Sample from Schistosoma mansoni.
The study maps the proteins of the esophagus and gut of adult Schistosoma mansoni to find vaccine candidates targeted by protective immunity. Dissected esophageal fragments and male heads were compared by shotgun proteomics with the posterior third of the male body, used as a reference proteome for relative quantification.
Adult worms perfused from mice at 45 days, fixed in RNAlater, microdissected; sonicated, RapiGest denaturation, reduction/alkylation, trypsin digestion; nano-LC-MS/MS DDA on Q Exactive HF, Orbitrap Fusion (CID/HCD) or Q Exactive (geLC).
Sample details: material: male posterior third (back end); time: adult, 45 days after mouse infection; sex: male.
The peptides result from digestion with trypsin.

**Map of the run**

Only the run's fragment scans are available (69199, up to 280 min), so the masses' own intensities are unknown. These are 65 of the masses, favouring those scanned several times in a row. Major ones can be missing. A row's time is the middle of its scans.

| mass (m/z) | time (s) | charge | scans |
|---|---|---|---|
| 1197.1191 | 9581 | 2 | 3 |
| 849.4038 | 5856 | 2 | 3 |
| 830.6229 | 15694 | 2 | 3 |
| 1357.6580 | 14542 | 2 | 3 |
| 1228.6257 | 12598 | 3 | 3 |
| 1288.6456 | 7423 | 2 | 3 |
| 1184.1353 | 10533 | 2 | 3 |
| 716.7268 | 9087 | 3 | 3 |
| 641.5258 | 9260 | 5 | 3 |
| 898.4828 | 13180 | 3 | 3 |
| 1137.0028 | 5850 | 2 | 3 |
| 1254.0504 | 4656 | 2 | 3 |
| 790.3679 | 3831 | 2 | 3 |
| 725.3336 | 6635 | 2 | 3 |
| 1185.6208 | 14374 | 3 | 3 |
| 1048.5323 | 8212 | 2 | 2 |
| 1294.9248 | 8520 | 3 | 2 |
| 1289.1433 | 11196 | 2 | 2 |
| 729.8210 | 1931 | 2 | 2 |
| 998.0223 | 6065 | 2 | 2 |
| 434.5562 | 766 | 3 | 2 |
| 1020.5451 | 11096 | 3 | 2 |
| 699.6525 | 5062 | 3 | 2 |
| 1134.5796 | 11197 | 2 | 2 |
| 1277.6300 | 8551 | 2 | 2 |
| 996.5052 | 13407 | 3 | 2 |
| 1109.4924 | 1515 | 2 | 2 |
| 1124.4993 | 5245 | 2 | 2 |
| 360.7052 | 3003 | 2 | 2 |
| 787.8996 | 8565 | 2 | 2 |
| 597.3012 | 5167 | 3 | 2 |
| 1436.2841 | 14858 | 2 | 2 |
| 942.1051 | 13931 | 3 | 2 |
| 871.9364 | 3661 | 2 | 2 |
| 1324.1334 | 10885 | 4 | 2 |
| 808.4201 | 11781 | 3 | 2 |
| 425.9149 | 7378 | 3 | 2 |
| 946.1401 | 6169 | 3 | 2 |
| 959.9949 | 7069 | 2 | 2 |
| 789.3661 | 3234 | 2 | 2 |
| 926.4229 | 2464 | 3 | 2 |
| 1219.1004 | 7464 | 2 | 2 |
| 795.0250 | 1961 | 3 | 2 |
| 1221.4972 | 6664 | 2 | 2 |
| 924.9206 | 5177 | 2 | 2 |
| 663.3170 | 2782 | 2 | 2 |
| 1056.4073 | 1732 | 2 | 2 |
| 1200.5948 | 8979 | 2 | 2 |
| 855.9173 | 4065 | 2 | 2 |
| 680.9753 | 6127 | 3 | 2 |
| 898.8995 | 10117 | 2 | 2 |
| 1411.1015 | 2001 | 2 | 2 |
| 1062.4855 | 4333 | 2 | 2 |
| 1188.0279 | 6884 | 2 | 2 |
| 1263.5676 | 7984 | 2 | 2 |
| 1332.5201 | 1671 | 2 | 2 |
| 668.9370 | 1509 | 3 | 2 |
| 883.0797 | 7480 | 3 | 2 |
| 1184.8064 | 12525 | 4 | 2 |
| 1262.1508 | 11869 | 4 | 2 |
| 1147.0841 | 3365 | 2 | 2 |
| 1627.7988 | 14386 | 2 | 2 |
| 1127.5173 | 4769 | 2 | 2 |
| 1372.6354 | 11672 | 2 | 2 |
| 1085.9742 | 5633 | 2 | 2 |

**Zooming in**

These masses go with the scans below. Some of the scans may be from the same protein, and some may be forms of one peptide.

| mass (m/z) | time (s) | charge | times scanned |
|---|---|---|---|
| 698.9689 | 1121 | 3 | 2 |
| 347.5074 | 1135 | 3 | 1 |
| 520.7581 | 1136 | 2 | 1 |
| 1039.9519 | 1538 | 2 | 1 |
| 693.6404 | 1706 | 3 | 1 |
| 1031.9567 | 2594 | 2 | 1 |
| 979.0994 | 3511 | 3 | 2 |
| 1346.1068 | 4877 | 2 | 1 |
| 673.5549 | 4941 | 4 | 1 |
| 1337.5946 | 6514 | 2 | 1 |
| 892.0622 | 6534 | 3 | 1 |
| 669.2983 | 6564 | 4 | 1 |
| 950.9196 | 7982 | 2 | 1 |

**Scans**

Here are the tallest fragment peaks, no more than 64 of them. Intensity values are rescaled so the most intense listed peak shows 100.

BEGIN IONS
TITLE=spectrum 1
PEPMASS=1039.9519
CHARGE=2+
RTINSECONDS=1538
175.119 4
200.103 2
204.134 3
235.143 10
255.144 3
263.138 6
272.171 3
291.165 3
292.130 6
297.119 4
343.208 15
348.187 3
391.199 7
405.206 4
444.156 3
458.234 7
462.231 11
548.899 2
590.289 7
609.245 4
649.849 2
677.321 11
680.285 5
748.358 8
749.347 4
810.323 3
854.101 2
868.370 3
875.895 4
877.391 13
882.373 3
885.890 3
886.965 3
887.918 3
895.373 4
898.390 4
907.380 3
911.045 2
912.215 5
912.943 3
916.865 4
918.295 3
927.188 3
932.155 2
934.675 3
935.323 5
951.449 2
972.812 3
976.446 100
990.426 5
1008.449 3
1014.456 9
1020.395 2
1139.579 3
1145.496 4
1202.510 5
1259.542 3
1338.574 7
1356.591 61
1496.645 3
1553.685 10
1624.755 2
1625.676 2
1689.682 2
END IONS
Candidate sequences: {"VYQAGGM[+15.9949]PGGMHEASGAGGGSGK": "99%"}
Peak identities:
mz,ion
200.103,internal QA
204.134,y2
235.143,a2
263.138,b2
291.165,y3
292.130,internal YQ
348.187,y4
391.199,b3
405.206,y5
462.231,b4
590.289,y8
609.245,internal PGGMHE
677.321,y9
748.358,y10
877.391,b9
990.426,y22++
1014.456,y12
1145.496,y13
1202.510,b12
1259.542,y15
1338.574,y16-H2O
1356.591,y16
1496.645,y18-CH4SO
1553.685,b17-CH4SO

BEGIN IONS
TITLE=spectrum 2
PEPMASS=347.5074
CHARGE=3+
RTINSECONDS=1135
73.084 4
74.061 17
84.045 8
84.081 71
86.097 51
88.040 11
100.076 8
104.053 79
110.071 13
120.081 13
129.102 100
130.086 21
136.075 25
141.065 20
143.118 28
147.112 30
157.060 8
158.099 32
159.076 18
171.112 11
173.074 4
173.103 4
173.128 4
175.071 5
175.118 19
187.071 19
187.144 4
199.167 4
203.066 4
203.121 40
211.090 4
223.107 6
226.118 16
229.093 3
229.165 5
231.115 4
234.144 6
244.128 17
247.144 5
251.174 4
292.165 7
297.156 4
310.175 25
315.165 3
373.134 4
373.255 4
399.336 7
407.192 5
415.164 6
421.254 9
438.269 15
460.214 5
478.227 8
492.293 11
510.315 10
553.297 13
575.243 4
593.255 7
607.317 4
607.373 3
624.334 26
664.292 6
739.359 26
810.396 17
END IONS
Candidate sequences: {"MVADADKYK": "99%"}
Peak identities:
mz,ion
74.061,y1++
84.081,imm(K-NH3)
88.040,imm(D)
104.053,imm(M)
129.102,y1-H2O
130.086,y1-NH3
136.075,imm(Y)
147.112,y1
203.121,a2
231.115,b2
292.165,y2-H2O
310.175,y2
315.165,internal ADK
373.134,internal ADAD
407.192,internal DKY
438.269,y3
478.227,internal ADKY
553.297,y4
624.334,y5
739.359,y6
810.396,y7

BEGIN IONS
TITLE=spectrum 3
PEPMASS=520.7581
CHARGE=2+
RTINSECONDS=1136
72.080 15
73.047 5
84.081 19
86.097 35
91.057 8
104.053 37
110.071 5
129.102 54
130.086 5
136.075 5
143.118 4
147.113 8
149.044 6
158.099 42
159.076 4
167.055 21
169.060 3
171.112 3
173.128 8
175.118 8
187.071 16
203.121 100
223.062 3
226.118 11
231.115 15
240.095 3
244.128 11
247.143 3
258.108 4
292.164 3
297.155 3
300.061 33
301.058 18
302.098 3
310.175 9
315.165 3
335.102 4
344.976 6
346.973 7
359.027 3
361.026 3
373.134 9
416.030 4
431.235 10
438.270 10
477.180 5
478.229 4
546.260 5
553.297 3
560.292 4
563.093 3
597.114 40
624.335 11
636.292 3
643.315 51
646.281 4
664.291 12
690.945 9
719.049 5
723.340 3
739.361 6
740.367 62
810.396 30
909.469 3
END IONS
The same neutral mass as scan 2, at another charge and at about the same time. Recurring here: scan 2's b2, y1, y2, y3, y4, y5, y6 and y7.
Candidate sequences: {"MVADADKYK": "99%"}
Peak identities:
mz,ion
72.080,imm(V)
84.081,imm(K-NH3)
104.053,imm(M)
129.102,y1-H2O
130.086,y1-NH3
136.075,imm(Y)
147.113,y1
203.121,a2
231.115,b2
258.108,internal ADA
292.164,y2-H2O
302.098,internal DAD
310.175,y2
315.165,internal ADK
373.134,internal ADAD
438.270,y3
478.229,internal ADKY
553.297,y4
624.335,y5
739.361,y6
810.396,y7
909.469,y8

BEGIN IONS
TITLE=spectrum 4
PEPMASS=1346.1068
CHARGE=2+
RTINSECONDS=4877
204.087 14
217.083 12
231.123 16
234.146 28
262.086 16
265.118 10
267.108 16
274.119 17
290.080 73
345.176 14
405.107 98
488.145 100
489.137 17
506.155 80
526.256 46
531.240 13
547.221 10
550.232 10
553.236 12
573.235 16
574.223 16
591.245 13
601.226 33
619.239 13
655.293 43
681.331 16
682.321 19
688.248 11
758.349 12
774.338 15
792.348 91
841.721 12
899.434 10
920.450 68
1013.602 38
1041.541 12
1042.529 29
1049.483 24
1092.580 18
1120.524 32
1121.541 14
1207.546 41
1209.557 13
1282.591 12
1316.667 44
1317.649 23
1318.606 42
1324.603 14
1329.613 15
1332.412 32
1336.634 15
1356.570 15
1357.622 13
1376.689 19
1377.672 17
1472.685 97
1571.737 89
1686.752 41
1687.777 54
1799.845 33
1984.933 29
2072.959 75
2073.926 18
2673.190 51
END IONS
Candidate sequences: {"C[+57.0215]EDTISWLDVHQSAEKHEYESK": "99%"}
Peak identities:
mz,ion
217.083,internal DT
234.146,y2
262.086,a2
267.108,internal HE
274.119,internal SW
290.080,b2
345.176,y3-H2O
405.107,b3
488.145,b4-H2O
506.155,b4
526.256,y4
591.245,a5
601.226,b5-H2O
619.239,b5
655.293,y5
688.248,b6-H2O
774.338,y6-H2O
792.348,y6
920.450,y7
1049.483,y8
1120.524,y9
1207.546,y10
1318.606,y11-NH3
1356.570,b11
1472.685,y12
1571.737,y13
1686.752,y14
1799.845,y15
2072.959,y17

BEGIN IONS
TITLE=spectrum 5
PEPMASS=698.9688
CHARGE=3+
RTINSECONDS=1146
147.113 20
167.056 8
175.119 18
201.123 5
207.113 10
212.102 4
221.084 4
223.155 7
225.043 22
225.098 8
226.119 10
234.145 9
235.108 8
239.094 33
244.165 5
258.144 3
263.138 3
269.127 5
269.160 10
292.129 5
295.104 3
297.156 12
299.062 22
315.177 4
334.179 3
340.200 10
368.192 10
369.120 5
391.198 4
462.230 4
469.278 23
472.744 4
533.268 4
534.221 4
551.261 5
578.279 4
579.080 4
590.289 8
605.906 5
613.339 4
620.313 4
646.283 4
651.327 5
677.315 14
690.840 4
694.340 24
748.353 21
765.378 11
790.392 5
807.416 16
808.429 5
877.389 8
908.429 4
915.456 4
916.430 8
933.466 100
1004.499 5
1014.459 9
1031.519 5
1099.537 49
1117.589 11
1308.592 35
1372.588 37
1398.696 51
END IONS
Compared with scan 1, this peptide measures about 16.00 Da heavier. Recurring here: that scan's b2, b3, b4, b9, y8, y9, y10 and y12. Moved by the same mass: scan 1's y16 to 1372.588.
Candidate sequences: {"VYQAGGM[+15.9949]PGGM[+15.9949]HEASGAGGGSGK": "99%"}
Peak identities:
mz,ion
147.113,y1
263.138,b2
391.198,b3
462.230,b4
533.268,y7
590.289,y8
677.315,y9
748.353,y10
877.389,b9
1014.459,y12
1308.592,y16-CH4SO
1372.588,y16

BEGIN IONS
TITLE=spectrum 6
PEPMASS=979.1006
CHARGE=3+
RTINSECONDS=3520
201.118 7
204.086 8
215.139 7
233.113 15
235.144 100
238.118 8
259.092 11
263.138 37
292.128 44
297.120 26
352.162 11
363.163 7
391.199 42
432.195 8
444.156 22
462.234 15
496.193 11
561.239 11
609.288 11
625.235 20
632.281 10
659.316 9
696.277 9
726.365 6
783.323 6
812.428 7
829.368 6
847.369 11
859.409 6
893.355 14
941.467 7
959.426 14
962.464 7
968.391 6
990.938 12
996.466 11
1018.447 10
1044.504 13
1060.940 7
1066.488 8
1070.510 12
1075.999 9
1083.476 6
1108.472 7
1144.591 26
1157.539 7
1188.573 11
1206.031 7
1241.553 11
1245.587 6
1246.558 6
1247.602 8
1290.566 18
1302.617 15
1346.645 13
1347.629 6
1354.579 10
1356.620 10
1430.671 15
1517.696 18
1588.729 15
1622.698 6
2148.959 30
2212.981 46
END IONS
Compared with scan 5, this peptide measures about 840.40 Da heavier. The peaks in common include that scan's b2, b3 and b4. Moved by the same mass: that scan's y8 to 1430.671 (y16 here), y9 to 1517.696 (y17 here), y10 to 1588.729 (y18 here), y16 to 2212.981 (y24 here).
Candidate sequences: {"VYQAGGM[+15.9949]PGGM[+15.9949]HEASGAGGGSGKGPTIEEVD": "90%"}
Peak identities:
mz,ion
233.113,y2
235.144,a2
263.138,b2
363.163,internal YQA
391.199,b3
462.234,b4
496.193,internal PGGM[+15.9949]H
625.235,internal PGGM[+15.9949]HE
659.316,b7-CH4SO
859.409,y8
1044.504,y10
1188.573,y12
1245.587,y13
1302.617,y14
1354.579,b14-CH4SO
1356.620,y15-NH3
1430.671,y16
1517.696,y17
1588.729,y18
2212.981,y24

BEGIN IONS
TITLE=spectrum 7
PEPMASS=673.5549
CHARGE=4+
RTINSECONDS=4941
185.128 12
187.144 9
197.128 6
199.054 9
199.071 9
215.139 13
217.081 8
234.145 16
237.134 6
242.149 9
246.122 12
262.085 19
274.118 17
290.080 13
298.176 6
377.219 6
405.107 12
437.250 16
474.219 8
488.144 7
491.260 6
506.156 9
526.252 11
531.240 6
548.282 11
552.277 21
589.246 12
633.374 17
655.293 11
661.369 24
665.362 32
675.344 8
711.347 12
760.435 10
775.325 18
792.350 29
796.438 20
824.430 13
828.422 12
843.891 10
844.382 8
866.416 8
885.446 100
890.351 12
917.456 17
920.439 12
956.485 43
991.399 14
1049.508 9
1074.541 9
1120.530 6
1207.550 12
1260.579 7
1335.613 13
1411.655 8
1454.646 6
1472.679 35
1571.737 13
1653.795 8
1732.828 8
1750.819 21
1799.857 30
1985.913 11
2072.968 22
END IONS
The same neutral mass as scan 4, in a different charge state. Shared peaks include scan 4's y6, y7, y9, y10, y12, y13, y15 and y17.
Candidate sequences: {"C[+57.0215]EDTISWLDVHQSAEKHEYESK": "99%"}
Peak identities:
mz,ion
234.145,y2
262.085,a2
290.080,b2
405.107,b3
488.144,b4-H2O
506.156,b4
526.252,y4
655.293,y5
775.325,y6-NH3
792.350,y6
843.891,y14++
844.382,y21+++
920.439,y7
1120.530,y9
1207.550,y10
1335.613,y11
1454.646,y12-H2O
1472.679,y12
1571.737,y13
1799.857,y15
1985.913,y16
2072.968,y17

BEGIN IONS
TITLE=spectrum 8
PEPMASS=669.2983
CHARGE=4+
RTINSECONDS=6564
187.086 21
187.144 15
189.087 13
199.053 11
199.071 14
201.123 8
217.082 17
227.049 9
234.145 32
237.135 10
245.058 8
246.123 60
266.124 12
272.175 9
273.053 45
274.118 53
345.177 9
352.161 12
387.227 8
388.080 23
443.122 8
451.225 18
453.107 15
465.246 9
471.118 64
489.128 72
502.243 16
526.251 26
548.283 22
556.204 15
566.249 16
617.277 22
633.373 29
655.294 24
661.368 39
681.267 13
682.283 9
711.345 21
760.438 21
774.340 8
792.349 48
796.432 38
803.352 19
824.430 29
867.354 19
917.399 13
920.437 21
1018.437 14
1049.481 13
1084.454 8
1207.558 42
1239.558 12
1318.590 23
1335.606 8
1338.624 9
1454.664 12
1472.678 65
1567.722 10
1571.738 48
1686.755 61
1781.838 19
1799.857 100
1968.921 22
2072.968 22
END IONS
Against scan 7, this peptide measures about 17.03 Da lighter. Recurring here: that scan's y6, y7, y10, y11, y12, y13, y15 and y17. Moved by the same mass: that scan's b2 to 273.053, b3 to 388.080, b4 to 489.128.
Candidate sequences: {"C[+39.9949]EDTISWLDVHQSAEKHEYESK": "75%", "other": "25%"}
Peak identities:
mz,ion
189.087,internal DT-CO
199.071,internal DT-H2O
201.123,internal IS
217.082,internal DT
234.145,y2
237.135,internal VH
245.058,a2
246.123,internal SW-CO
266.124,internal HQ
273.053,b2
274.118,internal SW
345.177,y3-H2O
352.161,internal DVH
388.080,b3
465.246,internal LDVH
471.118,b4-H2O
489.128,b4
526.251,y4
655.294,y5
774.340,y6-H2O
792.349,y6
920.437,y7
1049.481,y8
1207.558,y10
1318.590,y11-NH3
1335.606,y11
1454.664,y12-H2O
1472.678,y12
1571.738,y13
1686.755,y14
1781.838,y15-H2O
1799.857,y15
1968.921,y16-NH3
2072.968,y17

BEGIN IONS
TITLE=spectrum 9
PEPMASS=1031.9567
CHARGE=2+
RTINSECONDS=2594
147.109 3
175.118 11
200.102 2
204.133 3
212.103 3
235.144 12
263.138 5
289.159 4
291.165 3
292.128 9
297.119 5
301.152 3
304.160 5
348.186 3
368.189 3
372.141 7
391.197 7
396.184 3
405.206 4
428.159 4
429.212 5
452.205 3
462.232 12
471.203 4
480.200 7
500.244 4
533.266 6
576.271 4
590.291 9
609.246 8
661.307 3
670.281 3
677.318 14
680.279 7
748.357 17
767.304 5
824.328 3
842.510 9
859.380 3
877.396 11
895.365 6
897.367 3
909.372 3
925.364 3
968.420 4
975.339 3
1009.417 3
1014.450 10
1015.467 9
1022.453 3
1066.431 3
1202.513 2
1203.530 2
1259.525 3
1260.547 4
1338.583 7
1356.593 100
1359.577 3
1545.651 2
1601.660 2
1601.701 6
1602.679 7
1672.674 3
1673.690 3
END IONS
Relative to scan 1, the neutral mass is about 15.99 Da lighter. The peaks in common include that scan's y4, y5, y8, y9, y10, y12, y15 and y16.
Candidate sequences: {"VYQAGGMPGGMHEASGAGGGSGK": "99%"}
Peak identities:
mz,ion
200.102,internal QA
204.133,y2
212.103,internal PGG
235.144,a2
263.138,b2
291.165,y3
292.128,internal YQ
348.186,y4
391.197,b3
405.206,y5
462.232,b4
480.200,internal PGGMH
533.266,y7
576.271,b6
590.291,y8
609.246,internal PGGMHE
670.281,y16-NH3++
677.318,y9
748.357,y10
859.380,y11-H2O
877.396,y11
1014.450,y12
1202.513,y14
1259.525,y15
1338.583,y16-H2O
1356.593,y16
1601.660,y19
1601.701,b17

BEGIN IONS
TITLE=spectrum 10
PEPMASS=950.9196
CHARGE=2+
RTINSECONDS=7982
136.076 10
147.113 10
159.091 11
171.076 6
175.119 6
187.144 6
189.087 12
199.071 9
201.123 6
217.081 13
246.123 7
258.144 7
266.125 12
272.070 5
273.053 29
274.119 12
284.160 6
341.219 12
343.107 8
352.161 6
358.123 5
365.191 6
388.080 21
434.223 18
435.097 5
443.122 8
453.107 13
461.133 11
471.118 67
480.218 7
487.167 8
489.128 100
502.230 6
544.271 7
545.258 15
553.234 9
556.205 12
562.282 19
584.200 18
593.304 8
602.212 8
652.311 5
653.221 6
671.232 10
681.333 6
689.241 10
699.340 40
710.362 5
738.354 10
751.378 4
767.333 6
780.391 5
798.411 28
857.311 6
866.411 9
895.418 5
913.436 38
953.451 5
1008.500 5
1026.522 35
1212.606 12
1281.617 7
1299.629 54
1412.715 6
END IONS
Candidate sequences: {"C[+39.9949]EDTISWLDVHQSAEK": "75%", "other": "25%"}
Peak identities:
mz,ion
147.113,y1
159.091,imm(W)
189.087,internal DT-CO
199.071,internal DT-H2O
201.123,internal IS
217.081,internal DT
246.123,internal SW-CO
258.144,y2-H2O
266.125,internal HQ
273.053,b2
274.119,internal SW
352.161,internal DVH
365.191,internal VHQ
388.080,b3
434.223,y4
461.133,a4
471.118,b4-H2O
480.218,internal DVHQ
489.128,b4
502.230,internal SWLD
544.271,y5-H2O
545.258,y5-NH3
562.282,y5
584.200,b5-H2O
602.212,b5
671.232,b6-H2O
681.333,y6-H2O
689.241,b6
699.340,y6
780.391,y7-H2O
798.411,y7
857.311,b7-H2O
895.418,y8-H2O
913.436,y8
1008.500,y9-H2O
1026.522,y9
1212.606,y10
1281.617,y11-H2O
1299.629,y11
1412.715,y12

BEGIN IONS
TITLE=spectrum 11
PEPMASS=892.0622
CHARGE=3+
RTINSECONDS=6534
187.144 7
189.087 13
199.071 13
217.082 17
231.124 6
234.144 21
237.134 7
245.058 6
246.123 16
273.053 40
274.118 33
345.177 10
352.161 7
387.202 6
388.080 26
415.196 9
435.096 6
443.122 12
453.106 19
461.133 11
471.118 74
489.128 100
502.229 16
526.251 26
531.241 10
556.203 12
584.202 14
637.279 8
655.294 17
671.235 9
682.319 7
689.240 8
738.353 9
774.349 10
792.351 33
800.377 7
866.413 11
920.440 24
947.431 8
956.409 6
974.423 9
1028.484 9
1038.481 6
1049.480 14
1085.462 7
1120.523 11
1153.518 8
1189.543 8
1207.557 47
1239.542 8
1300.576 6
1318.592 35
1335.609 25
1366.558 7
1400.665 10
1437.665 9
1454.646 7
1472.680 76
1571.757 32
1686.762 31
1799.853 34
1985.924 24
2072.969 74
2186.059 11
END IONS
Against scan 7, the neutral mass is about 17.03 Da lighter. Shared peaks include scan 7's y9, y10, y11, y12, y13, y15, y16 and y17. Moved by the same mass: scan 7's b2 to 273.053, b3 to 388.080, b4 to 489.128.
Candidate sequences: {"C[+39.9949]EDTISWLDVHQSAEKHEYESK": "75%", "other": "25%"}
Peak identities:
mz,ion
189.087,internal DT-CO
199.071,internal DT-H2O
217.082,internal DT
234.144,y2
237.134,internal VH
245.058,a2
246.123,internal SW-CO
273.053,b2
274.118,internal SW
345.177,y3-H2O
352.161,internal DVH
387.202,internal ISW
388.080,b3
415.196,internal WLD
461.133,a4
471.118,b4-H2O
489.128,b4
502.229,internal SWLD
526.251,y4
584.202,b5-H2O
637.279,y5-H2O
655.294,y5
671.235,b6-H2O
689.240,b6
774.349,y6-H2O
792.351,y6
920.440,y7
1028.484,y17-NH3++
1049.480,y8
1120.523,y9
1189.543,y10-H2O
1207.557,y10
1318.592,y11-NH3
1335.609,y11
1454.646,y12-H2O
1472.680,y12
1571.757,y13
1686.762,y14
1799.853,y15
1985.924,y16
2072.969,y17
2186.059,y18

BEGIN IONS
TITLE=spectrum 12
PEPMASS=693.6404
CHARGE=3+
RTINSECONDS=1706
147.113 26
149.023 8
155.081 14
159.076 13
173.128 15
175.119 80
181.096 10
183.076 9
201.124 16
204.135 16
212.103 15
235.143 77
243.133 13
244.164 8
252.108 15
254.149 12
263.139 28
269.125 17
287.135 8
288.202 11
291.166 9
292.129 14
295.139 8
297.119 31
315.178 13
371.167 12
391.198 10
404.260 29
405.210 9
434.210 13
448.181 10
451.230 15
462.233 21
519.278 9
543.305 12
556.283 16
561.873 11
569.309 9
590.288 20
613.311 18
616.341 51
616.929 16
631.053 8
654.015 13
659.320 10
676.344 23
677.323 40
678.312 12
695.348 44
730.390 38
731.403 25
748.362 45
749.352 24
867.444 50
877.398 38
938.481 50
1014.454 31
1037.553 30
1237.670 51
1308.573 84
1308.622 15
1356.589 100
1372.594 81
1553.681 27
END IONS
Same neutral mass as scan 1, in a different charge state, but 3 min later. Recurring here: that scan's y2, y3, y5, y8, y9, y10, y12 and y16.
Candidate sequences: {"VYQAGGM[+15.9949]PGGMHEASGAGGGSGK": "55%", "VYQAGGMPGGM[+15.9949]HEASGAGGGSGK": "45%"}
The fragments leave the site open.
Peak identities, assuming the first:
mz,ion
147.113,y1
204.135,y2
212.103,internal PGG
235.143,a2
263.139,b2
287.135,y8-NH3++
291.166,y3
391.198,b3
405.210,y5
462.233,b4
590.288,y8
659.320,y9-H2O
677.323,y9
748.362,y10
877.398,b9
1014.454,y12
1356.589,y16
1553.681,y19-CH4SO

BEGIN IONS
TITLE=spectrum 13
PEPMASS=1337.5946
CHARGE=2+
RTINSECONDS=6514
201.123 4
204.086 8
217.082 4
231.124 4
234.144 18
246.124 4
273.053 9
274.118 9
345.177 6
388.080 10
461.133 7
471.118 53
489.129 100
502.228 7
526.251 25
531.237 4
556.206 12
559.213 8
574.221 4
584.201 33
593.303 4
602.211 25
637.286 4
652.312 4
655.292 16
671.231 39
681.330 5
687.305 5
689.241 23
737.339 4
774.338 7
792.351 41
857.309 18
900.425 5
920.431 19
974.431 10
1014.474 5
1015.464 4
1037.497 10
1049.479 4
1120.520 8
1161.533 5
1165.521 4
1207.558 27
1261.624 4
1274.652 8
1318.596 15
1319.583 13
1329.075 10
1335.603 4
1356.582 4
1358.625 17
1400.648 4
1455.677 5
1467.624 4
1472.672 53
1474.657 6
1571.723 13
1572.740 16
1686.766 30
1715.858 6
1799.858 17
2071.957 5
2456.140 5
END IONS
Compared with scan 7, this peptide measures about 17.02 Da lighter. Recurring here: scan 7's y6, y7, y9, y10, y11, y12, y13 and y15. Shifted by that mass: that scan's b4 to 489.129.
Candidate sequences: {"C[+39.9949]EDTISWLDVHQSAEKHEYESK": "75%", "other": "25%"}
Peak identities:
mz,ion
201.123,internal IS
217.082,internal DT
234.144,y2
246.124,internal SW-CO
273.053,b2
274.118,internal SW
345.177,y3-H2O
388.080,b3
461.133,a4
471.118,b4-H2O
489.129,b4
502.228,internal SWLD
526.251,y4
559.213,internal HEYE
584.201,b5-H2O
602.211,b5
637.286,y5-H2O
655.292,y5
671.231,b6-H2O
689.241,b6
774.338,y6-H2O
792.351,y6
857.309,b7-H2O
900.425,y15++
920.431,y7
1049.479,y8
1120.520,y9
1207.558,y10
1318.596,y11-NH3
1329.075,precursor-NH3++
1335.603,y11
1467.624,b12
1472.672,y12
1571.723,y13
1686.766,y14
1799.858,y15

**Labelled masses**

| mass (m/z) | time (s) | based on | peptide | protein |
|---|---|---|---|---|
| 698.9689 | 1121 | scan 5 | VYQAGGM[+15.9949]PGGM[+15.9949]HEASGAGGGSGK | Heat shock 70 kDa protein homolog (P08418) |
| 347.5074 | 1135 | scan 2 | MVADADKYK | Heat shock 70 kDa protein homolog (P08418) |
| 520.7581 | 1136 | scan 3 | MVADADKYK | Heat shock 70 kDa protein homolog (P08418) |
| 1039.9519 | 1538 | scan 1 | VYQAGGM[+15.9949]PGGMHEASGAGGGSGK | Heat shock 70 kDa protein homolog (P08418) |
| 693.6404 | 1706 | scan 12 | VYQAGGM[+15.9949]PGGMHEASGAGGGSGK (site uncertain) | Heat shock 70 kDa protein homolog (P08418) |
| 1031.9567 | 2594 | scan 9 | VYQAGGMPGGMHEASGAGGGSGK | Heat shock 70 kDa protein homolog (P08418) |
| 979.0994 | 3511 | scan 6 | VYQAGGM[+15.9949]PGGM[+15.9949]HEASGAGGGSGKGPTIEEVD | Heat shock 70 kDa protein homolog (P08418) |
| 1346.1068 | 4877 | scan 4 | C[+57.0215]EDTISWLDVHQSAEKHEYESK | Heat shock 70 kDa protein homolog (P08418) |
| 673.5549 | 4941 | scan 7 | C[+57.0215]EDTISWLDVHQSAEKHEYESK | Heat shock 70 kDa protein homolog (P08418) |
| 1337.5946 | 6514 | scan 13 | C[+39.9949]EDTISWLDVHQSAEKHEYESK (uncertain) | Heat shock 70 kDa protein homolog (P08418), if the peptide is right |
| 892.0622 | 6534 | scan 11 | C[+39.9949]EDTISWLDVHQSAEKHEYESK (uncertain) | Heat shock 70 kDa protein homolog (P08418), if the peptide is right |
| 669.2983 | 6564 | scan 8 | C[+39.9949]EDTISWLDVHQSAEKHEYESK (uncertain) | Heat shock 70 kDa protein homolog (P08418), if the peptide is right |
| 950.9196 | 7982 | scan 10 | C[+39.9949]EDTISWLDVHQSAEK (uncertain) | Heat shock 70 kDa protein homolog (P08418), if the peptide is right |

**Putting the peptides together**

- Scans 1, 2, 3, 4, 5, 6, 7, 9 and 12: 4 peptides of Heat shock 70 kDa protein homolog (P08418). These scans cover residues 516-524, 571-592 and 607-637 of its 637 residues. Scans 8, 10, 11 and 13 may belong here too.